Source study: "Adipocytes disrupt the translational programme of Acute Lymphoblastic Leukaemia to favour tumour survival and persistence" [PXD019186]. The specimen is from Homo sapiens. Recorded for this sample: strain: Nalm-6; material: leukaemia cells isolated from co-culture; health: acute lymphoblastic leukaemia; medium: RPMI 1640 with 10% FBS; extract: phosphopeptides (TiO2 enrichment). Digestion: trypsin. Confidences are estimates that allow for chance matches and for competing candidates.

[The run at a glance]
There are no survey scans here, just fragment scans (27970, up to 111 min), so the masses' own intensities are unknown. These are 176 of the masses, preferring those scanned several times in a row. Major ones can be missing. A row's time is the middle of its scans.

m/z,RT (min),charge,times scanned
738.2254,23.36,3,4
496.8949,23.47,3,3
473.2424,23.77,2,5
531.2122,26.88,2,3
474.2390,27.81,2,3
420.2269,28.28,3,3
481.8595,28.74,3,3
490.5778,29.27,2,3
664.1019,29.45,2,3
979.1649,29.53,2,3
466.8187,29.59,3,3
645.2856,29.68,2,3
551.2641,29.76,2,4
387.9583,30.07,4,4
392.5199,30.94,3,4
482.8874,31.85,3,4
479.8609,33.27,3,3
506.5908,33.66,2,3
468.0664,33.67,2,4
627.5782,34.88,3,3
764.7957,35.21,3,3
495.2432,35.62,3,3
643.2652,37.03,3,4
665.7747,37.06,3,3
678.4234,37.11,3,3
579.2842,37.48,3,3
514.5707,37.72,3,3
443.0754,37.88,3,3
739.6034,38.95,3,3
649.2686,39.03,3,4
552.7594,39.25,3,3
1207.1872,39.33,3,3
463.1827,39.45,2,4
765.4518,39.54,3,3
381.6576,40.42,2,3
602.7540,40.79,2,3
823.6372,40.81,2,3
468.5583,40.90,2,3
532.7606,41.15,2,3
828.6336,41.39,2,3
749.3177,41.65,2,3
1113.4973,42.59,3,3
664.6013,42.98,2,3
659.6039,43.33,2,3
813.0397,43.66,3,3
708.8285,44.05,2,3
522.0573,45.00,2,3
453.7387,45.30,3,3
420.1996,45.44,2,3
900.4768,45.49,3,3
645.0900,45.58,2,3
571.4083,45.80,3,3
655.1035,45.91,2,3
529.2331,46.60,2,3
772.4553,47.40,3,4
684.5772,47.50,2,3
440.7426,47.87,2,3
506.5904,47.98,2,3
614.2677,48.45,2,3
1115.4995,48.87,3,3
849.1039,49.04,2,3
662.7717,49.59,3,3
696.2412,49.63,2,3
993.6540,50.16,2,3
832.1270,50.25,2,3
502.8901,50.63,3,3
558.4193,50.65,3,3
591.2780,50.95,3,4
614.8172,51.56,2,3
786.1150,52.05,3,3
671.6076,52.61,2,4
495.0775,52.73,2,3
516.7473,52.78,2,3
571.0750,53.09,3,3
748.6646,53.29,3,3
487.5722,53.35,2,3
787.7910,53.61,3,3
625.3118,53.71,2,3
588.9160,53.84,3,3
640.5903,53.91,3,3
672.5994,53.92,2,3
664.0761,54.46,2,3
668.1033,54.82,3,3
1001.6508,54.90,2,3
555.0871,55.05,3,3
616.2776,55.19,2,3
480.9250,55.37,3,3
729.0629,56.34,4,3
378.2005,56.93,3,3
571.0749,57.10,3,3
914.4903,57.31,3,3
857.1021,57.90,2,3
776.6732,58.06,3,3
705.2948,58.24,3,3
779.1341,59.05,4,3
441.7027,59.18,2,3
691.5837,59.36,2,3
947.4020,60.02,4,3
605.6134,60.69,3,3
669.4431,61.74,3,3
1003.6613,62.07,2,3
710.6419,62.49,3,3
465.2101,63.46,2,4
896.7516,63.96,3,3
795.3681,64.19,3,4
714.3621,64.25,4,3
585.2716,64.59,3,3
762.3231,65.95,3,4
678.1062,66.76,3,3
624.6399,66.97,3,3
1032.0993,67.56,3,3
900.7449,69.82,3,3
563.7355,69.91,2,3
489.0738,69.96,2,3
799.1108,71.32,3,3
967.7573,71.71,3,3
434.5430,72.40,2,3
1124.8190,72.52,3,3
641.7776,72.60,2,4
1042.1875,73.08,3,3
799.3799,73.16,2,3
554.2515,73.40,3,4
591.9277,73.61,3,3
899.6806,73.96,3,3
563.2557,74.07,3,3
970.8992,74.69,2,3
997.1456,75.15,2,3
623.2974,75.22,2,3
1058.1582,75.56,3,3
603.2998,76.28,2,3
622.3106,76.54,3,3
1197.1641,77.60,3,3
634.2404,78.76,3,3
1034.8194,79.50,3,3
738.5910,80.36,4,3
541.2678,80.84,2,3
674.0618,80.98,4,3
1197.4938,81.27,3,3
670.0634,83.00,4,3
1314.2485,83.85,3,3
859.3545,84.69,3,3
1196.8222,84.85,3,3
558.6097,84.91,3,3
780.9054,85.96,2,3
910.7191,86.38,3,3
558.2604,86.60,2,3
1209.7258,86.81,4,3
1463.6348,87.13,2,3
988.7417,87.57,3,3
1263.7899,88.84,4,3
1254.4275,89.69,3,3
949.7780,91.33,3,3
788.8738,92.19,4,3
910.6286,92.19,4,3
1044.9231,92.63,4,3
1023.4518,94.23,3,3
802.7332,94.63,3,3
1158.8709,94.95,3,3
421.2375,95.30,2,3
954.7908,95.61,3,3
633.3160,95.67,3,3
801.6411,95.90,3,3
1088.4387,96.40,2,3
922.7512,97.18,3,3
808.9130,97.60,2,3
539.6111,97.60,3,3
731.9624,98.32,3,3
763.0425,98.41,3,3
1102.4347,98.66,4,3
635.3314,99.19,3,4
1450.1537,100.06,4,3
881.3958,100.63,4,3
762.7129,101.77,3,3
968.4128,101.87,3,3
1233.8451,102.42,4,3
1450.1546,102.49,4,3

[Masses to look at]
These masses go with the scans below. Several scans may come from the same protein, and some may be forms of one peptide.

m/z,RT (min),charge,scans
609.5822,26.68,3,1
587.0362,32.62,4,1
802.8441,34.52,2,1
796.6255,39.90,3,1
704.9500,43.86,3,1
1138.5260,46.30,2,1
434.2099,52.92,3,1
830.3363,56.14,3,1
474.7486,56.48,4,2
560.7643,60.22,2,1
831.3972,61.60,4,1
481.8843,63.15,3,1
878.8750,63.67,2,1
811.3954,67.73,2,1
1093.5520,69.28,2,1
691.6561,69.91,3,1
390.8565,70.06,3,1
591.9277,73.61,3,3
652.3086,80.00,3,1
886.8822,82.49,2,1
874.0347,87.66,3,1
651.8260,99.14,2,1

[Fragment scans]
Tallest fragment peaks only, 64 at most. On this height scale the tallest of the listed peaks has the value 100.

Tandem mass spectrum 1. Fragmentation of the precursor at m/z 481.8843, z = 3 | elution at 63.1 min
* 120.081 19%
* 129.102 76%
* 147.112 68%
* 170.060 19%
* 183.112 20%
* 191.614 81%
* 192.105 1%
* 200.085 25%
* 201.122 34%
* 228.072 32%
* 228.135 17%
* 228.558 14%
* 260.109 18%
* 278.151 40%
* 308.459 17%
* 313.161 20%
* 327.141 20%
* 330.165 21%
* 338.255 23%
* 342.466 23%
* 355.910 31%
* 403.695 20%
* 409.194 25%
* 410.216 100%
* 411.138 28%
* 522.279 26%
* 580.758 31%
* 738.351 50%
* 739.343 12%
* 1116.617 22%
What each peak is: 129.102: y1-H2O, 147.112: y1, 278.151: y2, 313.161: b3-H3PO4, 330.165: int. SEL, 409.194: y3, 410.216: b4-H3PO4, 411.138: b3, 522.279: y4, 738.351: y6
Putative IDs:
  SRS[Phospho]PPTSELMMK [0.75]
  S[Phospho]RSPPTSELMMK [0.25]
Too few site-determining ions to place the modification firmly.
Protein: Centrosomal P4.1-associated protein (CPAP, Q9HC77)

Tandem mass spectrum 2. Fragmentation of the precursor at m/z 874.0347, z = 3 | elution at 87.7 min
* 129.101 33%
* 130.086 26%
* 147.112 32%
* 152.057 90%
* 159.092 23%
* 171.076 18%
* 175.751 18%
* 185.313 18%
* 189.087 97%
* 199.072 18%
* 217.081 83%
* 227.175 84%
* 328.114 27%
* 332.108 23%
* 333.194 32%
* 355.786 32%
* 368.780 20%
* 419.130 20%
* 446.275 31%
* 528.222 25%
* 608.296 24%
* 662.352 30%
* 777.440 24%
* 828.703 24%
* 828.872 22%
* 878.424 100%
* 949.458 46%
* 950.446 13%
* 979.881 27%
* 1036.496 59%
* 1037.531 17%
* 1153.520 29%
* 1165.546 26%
What each peak is: 129.101: y1-H2O, 130.086: y1-NH3, 147.112: y1, 159.092: W immonium, 189.087: a2, 199.072: b2-H2O, 217.081: b2, 227.175: int. LL, 332.108: b3, 333.194: y2, 446.275: y3, 662.352: y5, 878.424: y7, 949.458: y8, 979.881: b17^2+, 1036.496: y9, 1153.520: y20-H3PO4^2+, 1165.546: y10
Putative IDs:
  SEDSLLRNS[Phospho]DEEESASESELWK [0.60]
  SEDS[Phospho]LLRNSDEEESASESELWK [0.30]
Too few site-determining ions to place the modification firmly.
Protein: Protein FRA10AC1 (FRA10AC1, Q70Z53)

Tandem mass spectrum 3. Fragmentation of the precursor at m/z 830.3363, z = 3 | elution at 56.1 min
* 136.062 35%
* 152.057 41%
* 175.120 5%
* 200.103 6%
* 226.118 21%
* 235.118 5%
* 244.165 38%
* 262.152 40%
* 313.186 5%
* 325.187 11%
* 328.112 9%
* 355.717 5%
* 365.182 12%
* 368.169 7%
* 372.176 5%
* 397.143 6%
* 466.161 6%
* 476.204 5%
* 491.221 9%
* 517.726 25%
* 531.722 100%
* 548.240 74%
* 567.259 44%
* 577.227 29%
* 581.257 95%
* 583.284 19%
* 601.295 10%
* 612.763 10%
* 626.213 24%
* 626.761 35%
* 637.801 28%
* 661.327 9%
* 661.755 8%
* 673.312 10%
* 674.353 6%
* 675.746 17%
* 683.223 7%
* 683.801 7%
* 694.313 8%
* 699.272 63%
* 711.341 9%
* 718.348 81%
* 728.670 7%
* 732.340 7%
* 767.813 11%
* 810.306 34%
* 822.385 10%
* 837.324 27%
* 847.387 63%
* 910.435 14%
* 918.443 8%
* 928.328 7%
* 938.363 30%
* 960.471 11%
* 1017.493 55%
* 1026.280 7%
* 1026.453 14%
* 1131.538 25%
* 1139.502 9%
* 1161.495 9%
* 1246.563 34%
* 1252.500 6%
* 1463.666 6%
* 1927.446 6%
What each peak is: 244.165: y2, 313.186: y3-H3PO4, 325.187: int. PQV, 328.112: b3, 365.182: y8-H3PO4^2+, 372.176: int. PHH, 577.227: b10-H3PO4^2+, 601.295: y7-H3PO4, 626.213: b10^2+, 626.761: b11-H3PO4^2+, 675.746: b11^2+, 699.272: y7, 732.340: y14^2+, 767.813: b13^2+, 810.306: y8-NH3, 928.328: b8-H3PO4, 938.363: y9-NH3, 1139.502: y11, 1252.500: b11-H3PO4, 1463.666: y14
Putative IDs:
  [Gln->pyro-Glu]-QESC[Carbamidomethyl]S[Phospho]PHHPQVLAQQGSGSS[Phospho]PK [0.80]
  [Gln->pyro-Glu]-QESC[Carbamidomethyl]S[Phospho]PHHPQVLAQQGS[Phospho]GSSPK [0.05]
Too few site-determining ions to place the modification firmly.
Protein: Zinc finger protein 687 (ZNF687, Q8N1G0)

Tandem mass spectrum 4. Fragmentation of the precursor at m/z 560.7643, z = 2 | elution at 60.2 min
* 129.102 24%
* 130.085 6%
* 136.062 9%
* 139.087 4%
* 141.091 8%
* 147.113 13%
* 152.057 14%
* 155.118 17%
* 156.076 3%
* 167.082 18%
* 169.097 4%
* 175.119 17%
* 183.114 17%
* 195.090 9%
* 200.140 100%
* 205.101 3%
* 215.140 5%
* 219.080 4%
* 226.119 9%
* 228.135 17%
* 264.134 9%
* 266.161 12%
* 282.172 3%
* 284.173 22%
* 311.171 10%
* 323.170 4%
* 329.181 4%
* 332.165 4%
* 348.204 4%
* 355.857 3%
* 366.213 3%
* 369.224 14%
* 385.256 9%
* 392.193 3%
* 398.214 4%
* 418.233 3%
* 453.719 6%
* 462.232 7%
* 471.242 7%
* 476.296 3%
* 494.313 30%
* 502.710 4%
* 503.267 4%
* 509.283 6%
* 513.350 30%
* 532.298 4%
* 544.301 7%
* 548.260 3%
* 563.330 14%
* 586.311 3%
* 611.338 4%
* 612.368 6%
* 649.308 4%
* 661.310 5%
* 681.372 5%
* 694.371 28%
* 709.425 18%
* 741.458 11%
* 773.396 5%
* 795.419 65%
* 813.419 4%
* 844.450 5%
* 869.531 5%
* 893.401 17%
What each peak is: 129.102: y1-H2O, 130.085: y1-NH3, 147.113: y1, 200.140: a2, 215.140: int. LT, 228.135: b2, 266.161: y2-H2O, 282.172: y5-H3PO4^2+, 284.173: y2, 311.171: b3-H2O, 329.181: b3, 348.204: int. PLH, 398.214: y7-H3PO4^2+, 494.313: y4, 563.330: y5-H3PO4, 661.310: y5, 694.371: y6-H3PO4, 795.419: y7-H3PO4, 893.401: y7
Putative IDs:
  NLTMS[Phospho]PLHK [0.99]
Protein: Histone-lysine N-methyltransferase 2D (KMT2D, O14686)

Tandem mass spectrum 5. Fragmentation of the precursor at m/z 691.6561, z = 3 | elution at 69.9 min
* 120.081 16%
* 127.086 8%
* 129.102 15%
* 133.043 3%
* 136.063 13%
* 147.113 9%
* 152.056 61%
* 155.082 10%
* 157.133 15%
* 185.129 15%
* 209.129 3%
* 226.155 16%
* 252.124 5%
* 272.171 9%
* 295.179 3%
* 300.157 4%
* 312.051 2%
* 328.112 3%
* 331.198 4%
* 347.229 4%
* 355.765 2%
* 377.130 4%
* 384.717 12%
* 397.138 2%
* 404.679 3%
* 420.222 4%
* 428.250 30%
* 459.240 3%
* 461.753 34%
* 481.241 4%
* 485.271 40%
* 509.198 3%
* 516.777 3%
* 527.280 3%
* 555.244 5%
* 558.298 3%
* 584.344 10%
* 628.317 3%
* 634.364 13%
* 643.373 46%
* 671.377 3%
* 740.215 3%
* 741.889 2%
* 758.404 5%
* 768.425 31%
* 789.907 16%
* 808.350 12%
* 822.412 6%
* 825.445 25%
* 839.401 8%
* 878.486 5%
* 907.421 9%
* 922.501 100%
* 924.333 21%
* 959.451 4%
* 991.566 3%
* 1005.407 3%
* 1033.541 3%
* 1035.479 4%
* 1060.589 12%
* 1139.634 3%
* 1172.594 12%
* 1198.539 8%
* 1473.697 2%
What each peak is: 127.086: int. PG-CO, 129.102: y1-H2O, 147.113: y1, 155.082: int. PG, 157.133: a2, 185.129: b2, 328.112: int. PDD, 331.198: y3, 384.717: y8^2+, 428.250: y4, 461.753: y10^2+, 485.271: y5, 516.777: y11-H2O^2+, 555.244: int. PDDVQ, 584.344: y6, 671.377: y7, 768.425: y8, 825.445: y9, 922.501: y10, 924.333: b9, 1033.541: y11-NH3
Putative IDs:
  ALSGTS[Phospho]PDDVQPGPSVGPPSK [0.75]
  ALSGT[Phospho]SPDDVQPGPSVGPPSK [0.15]
  ALS[Phospho]GTSPDDVQPGPSVGPPSK [0.10]
Too few site-determining ions to place the modification firmly.
Protein: Nitric oxide synthase-interacting protein (NOSIP, Q9Y314)

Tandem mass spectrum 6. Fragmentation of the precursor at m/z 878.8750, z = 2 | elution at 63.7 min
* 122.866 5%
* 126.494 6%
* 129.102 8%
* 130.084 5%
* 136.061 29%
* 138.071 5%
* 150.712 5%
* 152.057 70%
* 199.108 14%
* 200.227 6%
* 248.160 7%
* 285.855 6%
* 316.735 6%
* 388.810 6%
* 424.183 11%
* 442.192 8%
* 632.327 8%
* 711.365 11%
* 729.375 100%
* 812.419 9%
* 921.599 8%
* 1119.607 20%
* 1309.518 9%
What each peak is: 129.102: y1-H2O, 130.084: y1-NH3, 199.108: b2, 248.160: y2, 442.192: b5-H3PO4, 632.327: y6, 711.365: y7-H2O, 729.375: y7, 812.419: y8-H3PO4, 1119.607: y11-H3PO4
Putative IDs:
  TPSSS[Phospho]PPIT[Phospho]PPASETK [0.60]
  TPSS[Phospho]SPPIT[Phospho]PPASETK [0.15]
  TPS[Phospho]SSPPIT[Phospho]PPASETK [0.10]
Too few site-determining ions to place the modification firmly.
Protein: Denticleless protein homolog (DTL, Q9NZJ0)

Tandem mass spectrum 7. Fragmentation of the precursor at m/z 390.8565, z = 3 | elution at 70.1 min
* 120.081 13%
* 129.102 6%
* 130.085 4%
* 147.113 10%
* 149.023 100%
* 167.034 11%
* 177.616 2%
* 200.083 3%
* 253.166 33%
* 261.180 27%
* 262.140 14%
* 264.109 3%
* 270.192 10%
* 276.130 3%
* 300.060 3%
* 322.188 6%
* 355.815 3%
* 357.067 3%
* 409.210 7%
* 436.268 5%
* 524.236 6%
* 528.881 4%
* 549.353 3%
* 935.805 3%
What each peak is: 120.081: F immonium, 129.102: y1-H2O, 130.085: y1-NH3, 147.113: y1, 253.166: b2-NH3, 262.140: y2, 270.192: b2, 409.210: y3, 436.268: b4-H3PO4, 524.236: y4, 549.353: b5-H3PO4
Putative IDs:
  LRPS[Phospho]LDFDK [0.99]
Protein: Protein FAM53C (FAM53C, Q9NYF3)

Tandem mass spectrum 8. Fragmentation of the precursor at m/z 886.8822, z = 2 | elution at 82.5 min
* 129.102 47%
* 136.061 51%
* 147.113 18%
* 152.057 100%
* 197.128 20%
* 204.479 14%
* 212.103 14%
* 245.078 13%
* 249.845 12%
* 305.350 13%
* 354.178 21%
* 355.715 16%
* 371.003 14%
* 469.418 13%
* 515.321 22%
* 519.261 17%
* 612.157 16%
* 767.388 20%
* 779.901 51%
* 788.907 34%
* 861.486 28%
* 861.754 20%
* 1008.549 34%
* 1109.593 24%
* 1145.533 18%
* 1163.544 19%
What each peak is: 129.102: y1-H2O, 147.113: y1, 515.321: y5, 861.486: y8, 1008.549: y9, 1109.593: y10
Putative IDs:
  S[Phospho]TVS[Phospho]ETFMSKPSIAK [0.40]
  S[Phospho]T[Phospho]VSETFMSKPSIAK [0.35]
  ST[Phospho]VS[Phospho]ETFMSKPSIAK [0.10]
Too few site-determining ions to place the modification firmly.
Protein: SLIT-ROBO Rho GTPase-activating protein 2 (SRGAP2, O75044) (or a close relative)

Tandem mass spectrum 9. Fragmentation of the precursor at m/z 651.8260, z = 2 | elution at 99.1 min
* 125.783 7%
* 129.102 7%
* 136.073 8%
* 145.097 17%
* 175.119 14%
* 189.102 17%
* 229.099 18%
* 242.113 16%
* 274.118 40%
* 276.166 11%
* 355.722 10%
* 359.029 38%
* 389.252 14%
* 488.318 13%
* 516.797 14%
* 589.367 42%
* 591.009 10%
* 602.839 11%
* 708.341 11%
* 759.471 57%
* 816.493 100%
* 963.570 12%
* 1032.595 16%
What each peak is: 145.097: a2, 175.119: y1, 242.113: b3-H3PO4, 276.166: y2, 389.252: y3, 488.318: y4, 516.797: y10-H3PO4^2+, 589.367: y5, 602.839: parent-H3PO4^2+, 759.471: y7, 816.493: y8, 963.570: y9
Putative IDs:
  TAS[Phospho]FGGITVLTR [0.95]
Protein: Isoform 3 of cAMP-regulated phosphoprotein 21 (ARPP21, Q9UBL0-3) (or a close relative)

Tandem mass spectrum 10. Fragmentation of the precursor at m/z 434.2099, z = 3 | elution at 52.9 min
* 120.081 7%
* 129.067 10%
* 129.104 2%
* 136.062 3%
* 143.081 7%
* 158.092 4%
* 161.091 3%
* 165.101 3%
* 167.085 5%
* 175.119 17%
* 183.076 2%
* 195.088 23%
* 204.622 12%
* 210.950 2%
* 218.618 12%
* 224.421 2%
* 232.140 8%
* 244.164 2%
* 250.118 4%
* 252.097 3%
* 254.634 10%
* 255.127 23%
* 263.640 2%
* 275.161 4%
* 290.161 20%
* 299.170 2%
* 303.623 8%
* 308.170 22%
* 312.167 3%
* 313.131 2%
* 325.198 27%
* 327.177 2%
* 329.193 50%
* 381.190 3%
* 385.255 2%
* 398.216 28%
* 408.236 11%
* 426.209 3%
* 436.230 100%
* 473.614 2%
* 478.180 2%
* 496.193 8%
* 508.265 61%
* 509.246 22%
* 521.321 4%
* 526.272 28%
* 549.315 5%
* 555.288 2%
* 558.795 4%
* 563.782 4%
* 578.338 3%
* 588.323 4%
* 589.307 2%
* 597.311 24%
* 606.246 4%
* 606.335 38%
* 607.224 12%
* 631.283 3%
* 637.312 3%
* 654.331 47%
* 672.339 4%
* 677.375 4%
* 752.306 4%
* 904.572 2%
What each peak is: 129.067: int. GA, 158.092: y1-NH3, 165.101: y3^2+, 175.119: y1, 195.088: b2, 218.618: b4^2+, 232.140: y2, 263.640: y5-H3PO4^2+, 275.161: b5^2+, 290.161: b3-H2O, 299.170: int. GLQ, 303.623: y5-H2O^2+, 308.170: b3, 312.167: y3-NH3, 329.193: y3, 398.216: y4-H3PO4, 408.236: a4, 436.230: b4, 478.180: y4-H2O, 496.193: y4, 521.321: a5, 526.272: y5-H3PO4, 549.315: b5, 578.338: a6, 588.323: b6-H2O, 589.307: b6-NH3, 597.311: y6-H3PO4, 606.246: y5-H2O, 606.335: b6, 607.224: y5-NH3, 654.331: y7-H3PO4, 677.375: b7, 752.306: y7
Putative IDs:
  HGLQLGAQS[Phospho]PGR [0.99]
Protein: Zinc finger protein 687 (ZNF687, Q8N1G0)

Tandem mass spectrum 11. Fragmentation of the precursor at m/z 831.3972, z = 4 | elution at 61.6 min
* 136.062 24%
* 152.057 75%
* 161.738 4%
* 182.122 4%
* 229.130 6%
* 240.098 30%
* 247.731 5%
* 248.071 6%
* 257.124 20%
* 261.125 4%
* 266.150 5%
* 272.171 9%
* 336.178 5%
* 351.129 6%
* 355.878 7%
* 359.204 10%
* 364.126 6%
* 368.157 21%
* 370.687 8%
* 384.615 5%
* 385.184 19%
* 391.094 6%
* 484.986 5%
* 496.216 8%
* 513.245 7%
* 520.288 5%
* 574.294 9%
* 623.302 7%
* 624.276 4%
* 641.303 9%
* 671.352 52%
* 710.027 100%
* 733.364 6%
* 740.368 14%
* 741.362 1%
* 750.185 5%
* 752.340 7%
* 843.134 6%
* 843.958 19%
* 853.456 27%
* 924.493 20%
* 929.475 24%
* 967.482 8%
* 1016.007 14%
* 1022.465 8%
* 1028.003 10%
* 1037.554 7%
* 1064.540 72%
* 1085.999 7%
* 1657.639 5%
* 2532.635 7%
What each peak is: 229.130: a2, 240.098: b2-NH3, 257.124: b2, 272.171: y2, 336.178: y6^2+, 359.204: y3, 368.157: b3-NH3, 370.687: y7-H3PO4^2+, 385.184: b3, 496.216: b4-NH3, 513.245: b4, 574.294: y5, 624.276: b5-NH3, 641.303: b5, 671.352: y6, 740.368: y7-H3PO4, 752.340: b6-NH3, 853.456: y8-H3PO4, 924.493: y9-H3PO4, 1022.465: y9, 1085.999: b18-NH3^2+
Putative IDs:
  QQQQQQQQQQQQQQHSAVLALS[Phospho]PSQSPR [0.90]
Protein: Histone-lysine N-methyltransferase 2D (KMT2D, O14686)

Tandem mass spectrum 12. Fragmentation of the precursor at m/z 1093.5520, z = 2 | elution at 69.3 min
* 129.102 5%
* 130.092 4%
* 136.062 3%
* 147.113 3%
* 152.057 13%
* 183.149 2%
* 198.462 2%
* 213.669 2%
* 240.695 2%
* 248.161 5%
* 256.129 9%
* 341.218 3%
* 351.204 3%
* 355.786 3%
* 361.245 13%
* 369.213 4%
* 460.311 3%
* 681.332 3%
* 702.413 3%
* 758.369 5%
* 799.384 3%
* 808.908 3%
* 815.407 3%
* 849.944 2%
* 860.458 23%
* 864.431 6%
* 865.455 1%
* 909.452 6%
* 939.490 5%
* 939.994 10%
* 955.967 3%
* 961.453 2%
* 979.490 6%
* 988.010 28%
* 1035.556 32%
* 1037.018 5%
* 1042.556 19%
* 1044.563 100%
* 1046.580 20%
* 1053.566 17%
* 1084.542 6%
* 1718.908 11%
What each peak is: 129.102: y1-H2O, 147.113: y1, 183.149: a2, 248.161: y2, 256.129: int. PGT, 341.218: a4, 351.204: b4-H2O, 361.245: y3, 369.213: b4, 460.311: y4, 702.413: y6, 860.458: y17-H3PO4^2+, 909.452: y17^2+, 939.490: y19-H3PO4^2+, 939.994: y19-H3PO4^2+ 13C, 961.453: b19-NH3^2+, 979.490: y19-H2O^2+, 988.010: y20-H3PO4^2+, 1037.018: y20^2+, 1042.556: y9, 1044.563: parent-H3PO4^2+, 1046.580: b12-H3PO4, 1084.542: parent-H2O^2+
Putative IDs:
  IPGTPGAGGRLS[Phospho]PENNQVLTK [0.90]
Protein: Transcription initiation factor TFIID subunit 12 (TAF12, Q16514)

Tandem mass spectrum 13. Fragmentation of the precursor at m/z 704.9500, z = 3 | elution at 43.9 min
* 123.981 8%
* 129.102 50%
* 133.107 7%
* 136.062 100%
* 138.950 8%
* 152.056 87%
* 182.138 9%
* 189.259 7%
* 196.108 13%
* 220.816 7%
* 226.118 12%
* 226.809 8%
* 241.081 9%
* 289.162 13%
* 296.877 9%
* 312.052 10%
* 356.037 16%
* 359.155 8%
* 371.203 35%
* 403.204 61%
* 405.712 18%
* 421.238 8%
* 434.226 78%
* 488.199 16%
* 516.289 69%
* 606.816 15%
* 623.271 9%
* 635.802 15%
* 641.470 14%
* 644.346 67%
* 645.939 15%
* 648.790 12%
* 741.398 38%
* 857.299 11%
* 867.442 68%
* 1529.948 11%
What each peak is: 226.118: int. PQ, 289.162: y2, 359.155: b3, 371.203: y6^2+, 403.204: y3, 405.712: y7-H3PO4^2+, 434.226: y8-H3PO4^2+, 488.199: b4, 516.289: y4, 644.346: y5, 741.398: y6, 867.442: y8-H3PO4
Putative IDs:
  DDKEEEEDGTGS[Phospho]PQLNNR [0.99]
Protein: Beta-arrestin-1 (ARRB1, P49407)

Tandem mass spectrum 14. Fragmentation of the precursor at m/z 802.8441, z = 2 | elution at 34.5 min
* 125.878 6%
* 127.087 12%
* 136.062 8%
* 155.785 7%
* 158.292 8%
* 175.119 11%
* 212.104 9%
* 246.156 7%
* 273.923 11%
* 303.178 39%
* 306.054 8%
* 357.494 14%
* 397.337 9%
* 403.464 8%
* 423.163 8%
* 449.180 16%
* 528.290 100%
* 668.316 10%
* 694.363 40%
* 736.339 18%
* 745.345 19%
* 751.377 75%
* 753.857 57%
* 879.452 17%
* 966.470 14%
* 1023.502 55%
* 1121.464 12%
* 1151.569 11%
What each peak is: 127.087: a2, 175.119: y1, 212.104: b3, 246.156: y2, 303.178: y3, 528.290: y5, 694.363: y7-H3PO4, 751.377: y8-H3PO4, 753.857: parent-H3PO4^2+, 879.452: y9-H3PO4, 966.470: y10-H3PO4, 1023.502: y11-H3PO4, 1121.464: y11, 1151.569: y12-H3PO4
Putative IDs:
  GPGGSQGSQGPS[Phospho]PQGAR [0.99]
Protein: Non-structural maintenance of chromosomes element 3 homolog (NSMCE3, Q96MG7)

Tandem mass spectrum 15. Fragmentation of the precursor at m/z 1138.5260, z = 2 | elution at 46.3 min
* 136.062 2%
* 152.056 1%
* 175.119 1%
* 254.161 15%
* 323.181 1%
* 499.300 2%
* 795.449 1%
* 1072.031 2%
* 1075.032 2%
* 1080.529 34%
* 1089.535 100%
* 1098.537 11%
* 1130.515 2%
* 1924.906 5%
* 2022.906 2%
What each peak is: 175.119: y1, 254.161: b2, 323.181: b3-H3PO4, 499.300: y4, 795.449: y7, 1089.535: parent-H3PO4^2+, 1924.906: y19-H3PO4, 2022.906: y19
Putative IDs:
  RPS[Phospho]QEQSASASSGQPQAPLNR [0.40]
  RPSQEQSASASS[Phospho]GQPQAPLNR [0.15]
  RPSQEQSAS[Phospho]ASSGQPQAPLNR [0.10]
  RPSQEQSASAS[Phospho]SGQPQAPLNR [0.10]
Too few site-determining ions to place the modification firmly.
Protein: FK506-binding protein 15 (FKBP15, Q5T1M5), if the peptide is right

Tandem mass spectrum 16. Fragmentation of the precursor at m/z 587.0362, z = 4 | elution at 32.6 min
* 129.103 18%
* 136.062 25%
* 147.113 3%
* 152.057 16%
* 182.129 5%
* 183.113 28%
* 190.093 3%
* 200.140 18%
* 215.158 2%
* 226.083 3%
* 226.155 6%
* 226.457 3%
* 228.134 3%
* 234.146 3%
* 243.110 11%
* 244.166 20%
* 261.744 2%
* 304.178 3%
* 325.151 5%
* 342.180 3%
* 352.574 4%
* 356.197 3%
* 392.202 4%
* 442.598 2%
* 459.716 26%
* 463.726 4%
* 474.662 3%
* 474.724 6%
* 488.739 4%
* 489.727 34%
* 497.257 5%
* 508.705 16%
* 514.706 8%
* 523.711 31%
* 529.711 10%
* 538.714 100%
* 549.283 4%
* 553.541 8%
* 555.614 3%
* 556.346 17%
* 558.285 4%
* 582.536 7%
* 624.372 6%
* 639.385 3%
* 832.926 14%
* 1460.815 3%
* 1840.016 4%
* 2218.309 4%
What each peak is: 129.103: y1-H2O, 147.113: y1, 200.140: a2, 226.155: y2-H2O, 228.134: b2, 244.166: y2, 325.151: b3-NH3, 342.180: b3, 497.257: y8^2+, 556.346: y5, 582.536: parent-H2O^4+, 639.385: y6-H3PO4, 832.926: y16-H3PO4^2+
Putative IDs:
  QVNQISGAHNTSDKQT[Phospho]PSKPK [0.80]
Protein: Denticleless protein homolog (DTL, Q9NZJ0), if the peptide is right

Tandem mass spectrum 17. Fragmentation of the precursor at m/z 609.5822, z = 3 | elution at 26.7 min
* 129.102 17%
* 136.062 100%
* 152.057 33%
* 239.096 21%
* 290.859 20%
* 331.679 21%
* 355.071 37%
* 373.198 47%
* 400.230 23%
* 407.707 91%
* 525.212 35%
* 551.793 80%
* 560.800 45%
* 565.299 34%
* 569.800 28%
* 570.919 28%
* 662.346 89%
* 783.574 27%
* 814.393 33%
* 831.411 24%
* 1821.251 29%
What each peak is: 331.679: y6^2+, 373.198: y7-H3PO4^2+, 400.230: b3, 565.299: y5, 662.346: y6
Putative IDs:
  KRDS[Phospho]DAGSST[Phospho]PTTSTR [0.25]
  KRDSDAGS[Phospho]ST[Phospho]PTTSTR [0.20]
  KRDSDAGSS[Phospho]T[Phospho]PTTSTR [0.20]
  KRDS[Phospho]DAGS[Phospho]STPTTSTR [0.10]
Too few site-determining ions to place the modification firmly.
Protein: SWI/SNF-related matrix-associated actin-dependent regulator of chromatin subfamily A member 4 (SMARCA4, P51532), if the peptide is right

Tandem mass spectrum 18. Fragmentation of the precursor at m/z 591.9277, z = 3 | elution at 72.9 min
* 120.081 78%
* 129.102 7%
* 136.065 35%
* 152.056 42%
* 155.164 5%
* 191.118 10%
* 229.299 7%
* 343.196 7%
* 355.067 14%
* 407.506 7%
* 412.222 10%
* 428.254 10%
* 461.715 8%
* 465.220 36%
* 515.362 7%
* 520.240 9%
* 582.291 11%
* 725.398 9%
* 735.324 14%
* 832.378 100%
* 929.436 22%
What each peak is: 120.081: F immonium, 343.196: int. LTQ, 465.220: y8^2+, 520.240: y4, 735.324: y6, 832.378: y7, 929.436: y8
Putative IDs:
  TS[Phospho]SLTQFPPSQSEER [0.30]
  TSS[Phospho]LTQFPPSQSEER [0.25]
  T[Phospho]SSLTQFPPSQSEER [0.20]
  TSSLT[Phospho]QFPPSQSEER [0.15]
Too few site-determining ions to place the modification firmly.
Protein: Ran-binding protein 3 (RANBP3, Q9H6Z4)

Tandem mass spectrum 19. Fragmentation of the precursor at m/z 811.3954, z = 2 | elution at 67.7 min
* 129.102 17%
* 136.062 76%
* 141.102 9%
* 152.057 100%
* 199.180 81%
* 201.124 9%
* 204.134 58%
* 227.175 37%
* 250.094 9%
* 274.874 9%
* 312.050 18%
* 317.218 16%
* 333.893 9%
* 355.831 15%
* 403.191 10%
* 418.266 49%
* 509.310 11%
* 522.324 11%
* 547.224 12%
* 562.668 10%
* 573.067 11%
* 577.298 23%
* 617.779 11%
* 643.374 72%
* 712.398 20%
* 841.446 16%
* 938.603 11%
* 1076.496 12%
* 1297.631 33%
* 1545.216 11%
What each peak is: 129.102: y1-H2O, 199.180: a2, 201.124: int. LS, 204.134: y2, 227.175: b2, 317.218: y3, 418.266: y4, 577.298: y11-H3PO4^2+, 643.374: y6, 712.398: y7-H3PO4, 841.446: y8-H3PO4, 1297.631: y13-H3PO4
Putative IDs:
  LLSGPSQES[Phospho]PQTLGK [0.98]
Protein: DNA-binding protein REPIN1 (REPIN1, Q9BWE0)

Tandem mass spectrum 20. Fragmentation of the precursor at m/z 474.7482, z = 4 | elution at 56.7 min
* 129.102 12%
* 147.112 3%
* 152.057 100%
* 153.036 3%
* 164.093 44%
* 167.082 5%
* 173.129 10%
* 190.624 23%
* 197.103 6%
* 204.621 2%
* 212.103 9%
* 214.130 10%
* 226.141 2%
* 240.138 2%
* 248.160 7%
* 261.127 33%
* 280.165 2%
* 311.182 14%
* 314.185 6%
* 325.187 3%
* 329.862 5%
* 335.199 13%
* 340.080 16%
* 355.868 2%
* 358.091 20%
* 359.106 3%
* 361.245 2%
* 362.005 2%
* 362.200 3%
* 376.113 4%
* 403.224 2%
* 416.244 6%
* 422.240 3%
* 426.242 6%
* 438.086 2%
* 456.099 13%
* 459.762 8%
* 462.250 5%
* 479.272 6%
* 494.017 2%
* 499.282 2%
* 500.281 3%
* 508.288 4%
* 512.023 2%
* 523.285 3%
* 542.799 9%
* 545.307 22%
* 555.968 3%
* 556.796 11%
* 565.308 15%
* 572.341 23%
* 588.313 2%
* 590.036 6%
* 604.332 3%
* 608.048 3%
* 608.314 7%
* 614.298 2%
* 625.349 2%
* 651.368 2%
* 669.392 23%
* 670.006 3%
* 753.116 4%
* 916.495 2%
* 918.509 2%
What each peak is: 129.102: y1-H2O, 147.112: y1, 197.103: b2-NH3, 204.621: b4^2+, 214.130: b2, 240.138: b5^2+, 248.160: y2, 311.182: b3, 325.187: int. PNL, 335.199: y6^2+, 361.245: y3, 416.244: b8-H2O^2+, 422.240: int. PPNL, 459.762: b9-H3PO4^2+, 462.250: b5-NH3, 479.272: b5, 508.288: b10-H3PO4^2+, 523.285: int. PPAEK, 565.308: b11-H3PO4^2+, 572.341: y5, 608.314: b6, 614.298: b11^2+, 669.392: y6, 918.509: b9-H3PO4
Putative IDs:
  GRPPAEKLS[Phospho]PNPPNLTK [0.99]
Protein: SWI/SNF-related matrix-associated actin-dependent regulator of chromatin subfamily A member 4 (SMARCA4, P51532)

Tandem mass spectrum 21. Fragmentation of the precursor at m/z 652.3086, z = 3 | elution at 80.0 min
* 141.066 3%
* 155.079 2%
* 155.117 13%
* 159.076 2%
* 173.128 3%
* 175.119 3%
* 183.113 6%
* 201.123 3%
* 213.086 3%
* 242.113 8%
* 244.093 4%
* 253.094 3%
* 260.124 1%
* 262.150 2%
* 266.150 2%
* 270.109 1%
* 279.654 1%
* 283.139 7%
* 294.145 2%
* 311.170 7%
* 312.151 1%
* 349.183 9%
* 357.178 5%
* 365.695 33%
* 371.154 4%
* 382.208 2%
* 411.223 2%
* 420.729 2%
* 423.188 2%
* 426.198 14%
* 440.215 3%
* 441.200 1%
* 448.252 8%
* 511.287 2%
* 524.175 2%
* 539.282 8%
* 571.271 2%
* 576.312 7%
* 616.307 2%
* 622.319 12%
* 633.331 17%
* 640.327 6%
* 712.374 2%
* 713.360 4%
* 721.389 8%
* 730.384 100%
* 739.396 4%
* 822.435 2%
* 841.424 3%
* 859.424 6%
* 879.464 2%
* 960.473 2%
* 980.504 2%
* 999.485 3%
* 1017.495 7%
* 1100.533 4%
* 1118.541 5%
What each peak is: 141.066: int. TG-H2O, 159.076: int. TG, 173.128: int. TV-CO, 175.119: y1, 183.113: b2-H3PO4, 201.123: int. TV, 242.113: int. TGT-H2O, 244.093: int. QD, 253.094: a2, 260.124: int. TGT, 262.150: y2, 279.654: y5-H2O^2+, 283.139: int. PGQ, 311.170: b3-H3PO4, 349.183: y3, 357.178: y7-NH3^2+, 365.695: y7^2+, 382.208: int. PGQV, 426.198: b4-H3PO4, 448.252: y4, 524.175: b4, 539.282: b5-H3PO4, 576.312: y5, 616.307: y6-NH3, 633.331: y6, 640.327: b6-H3PO4, 712.374: y7-H2O, 713.360: y7-NH3, 730.384: y7, 739.396: b7-H3PO4, 859.424: y8, 960.473: y9, 999.485: y10-H2O, 1017.495: y10, 1100.533: y11-H2O, 1118.541: y11
Putative IDs:
  S[Phospho]IQDLTVTGTEPGQVSSR [0.99]
Protein: Mitogen-activated protein kinase kinase kinase 7 (MAP3K7, O43318)

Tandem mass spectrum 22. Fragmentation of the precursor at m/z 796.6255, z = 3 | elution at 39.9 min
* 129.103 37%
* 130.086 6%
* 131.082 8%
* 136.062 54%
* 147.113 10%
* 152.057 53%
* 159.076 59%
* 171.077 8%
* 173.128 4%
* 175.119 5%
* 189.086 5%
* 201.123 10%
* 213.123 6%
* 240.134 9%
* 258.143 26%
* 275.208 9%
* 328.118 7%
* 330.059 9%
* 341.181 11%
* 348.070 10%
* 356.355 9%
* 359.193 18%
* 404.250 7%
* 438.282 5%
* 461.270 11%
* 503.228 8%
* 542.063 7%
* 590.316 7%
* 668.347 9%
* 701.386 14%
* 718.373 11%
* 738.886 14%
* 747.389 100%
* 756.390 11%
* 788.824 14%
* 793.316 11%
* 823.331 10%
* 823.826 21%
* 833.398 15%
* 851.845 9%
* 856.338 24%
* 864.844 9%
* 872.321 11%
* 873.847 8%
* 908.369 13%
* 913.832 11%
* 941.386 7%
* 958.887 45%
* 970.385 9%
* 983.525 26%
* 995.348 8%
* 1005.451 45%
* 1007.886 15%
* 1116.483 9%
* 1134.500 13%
What each peak is: 129.103: y1-H2O, 130.086: y1-NH3, 131.082: a2, 147.113: y1, 159.076: b2, 240.134: b3-H2O, 258.143: b3, 275.208: y2, 341.181: b4-H2O, 359.193: b4, 404.250: y3, 461.270: y4, 503.228: y9^2+, 590.316: y5, 718.373: y6, 788.824: y14-H3PO4^2+, 833.398: y7, 872.321: y15-H3PO4^2+, 1005.451: y9, 1116.483: y10-H2O, 1134.500: y10
Putative IDs:
  TGVTSTS[Phospho]DS[Phospho]EEEGDDQEGEKK [0.65]
  TGVTS[Phospho]TSDS[Phospho]EEEGDDQEGEKK [0.10]
  TGVTST[Phospho]SDS[Phospho]EEEGDDQEGEKK [0.10]
Too few site-determining ions to place the modification firmly.
Protein: PC4 and SFRS1-interacting protein (PSIP1, O75475)

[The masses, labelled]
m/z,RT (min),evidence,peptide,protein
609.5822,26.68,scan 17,KRDS[Phospho]DAGSST[Phospho]PTTSTR (only a guess),"SMARCA4, if the peptide is right"
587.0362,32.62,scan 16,QVNQISGAHNTSDKQT[Phospho]PSKPK (uncertain),"DTL, if the peptide is right"
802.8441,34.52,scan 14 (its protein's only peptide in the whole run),GPGGSQGSQGPS[Phospho]PQGAR,NSMCE3 (rests on one peptide)
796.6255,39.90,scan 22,TGVTSTS[Phospho]DS[Phospho]EEEGDDQEGEKK (site uncertain),PSIP1
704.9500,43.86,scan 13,DDKEEEEDGTGS[Phospho]PQLNNR,ARRB1
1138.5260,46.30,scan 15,RPS[Phospho]QEQSASASSGQPQAPLNR (only a guess),"FKBP15, if the peptide is right"
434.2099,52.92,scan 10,HGLQLGAQS[Phospho]PGR,ZNF687
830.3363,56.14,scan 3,[Gln->pyro-Glu]-QESC[Carbamidomethyl]S[Phospho]PHHPQVLAQQGSGSS[Phospho]PK (site uncertain),ZNF687
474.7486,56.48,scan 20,GRPPAEKLS[Phospho]PNPPNLTK,SMARCA4
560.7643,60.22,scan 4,NLTMS[Phospho]PLHK,KMT2D
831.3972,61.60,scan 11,QQQQQQQQQQQQQQHSAVLALS[Phospho]PSQSPR,KMT2D
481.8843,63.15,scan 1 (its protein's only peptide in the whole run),SRS[Phospho]PPTSELMMK (site uncertain),CPAP (rests on one peptide)
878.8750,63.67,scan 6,TPSSS[Phospho]PPIT[Phospho]PPASETK (site uncertain),DTL
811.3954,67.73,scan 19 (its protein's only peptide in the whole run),LLSGPSQES[Phospho]PQTLGK,REPIN1 (rests on one peptide)
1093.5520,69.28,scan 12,IPGTPGAGGRLS[Phospho]PENNQVLTK,TAF12
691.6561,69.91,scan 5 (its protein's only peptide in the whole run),ALSGTS[Phospho]PDDVQPGPSVGPPSK (site uncertain),NOSIP (rests on one peptide)
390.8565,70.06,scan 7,LRPS[Phospho]LDFDK,FAM53C
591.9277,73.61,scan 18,TS[Phospho]SLTQFPPSQSEER (site uncertain),RANBP3
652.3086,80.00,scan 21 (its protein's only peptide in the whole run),S[Phospho]IQDLTVTGTEPGQVSSR,MAP3K7 (rests on one peptide)
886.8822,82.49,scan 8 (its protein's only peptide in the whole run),S[Phospho]TVS[Phospho]ETFMSKPSIAK (site uncertain),SRGAP2 (or a close relative) (rests on one peptide)
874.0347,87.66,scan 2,SEDSLLRNS[Phospho]DEEESASESELWK (site uncertain),FRA10AC1
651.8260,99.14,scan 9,TAS[Phospho]FGGITVLTR,ARPP21 (or a close relative)

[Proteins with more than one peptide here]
- Scans 3 and 10: 2 peptides of Zinc finger protein 687 (ZNF687, Q8N1G0). These scans cover residues 223-244 and 1049-1060 of its 1237 residues.
- Scans 4 and 11: 2 peptides of Histone-lysine N-methyltransferase 2D (KMT2D, O14686). These scans cover residues 1602-1610 and 3599-3626 of its 5537 residues.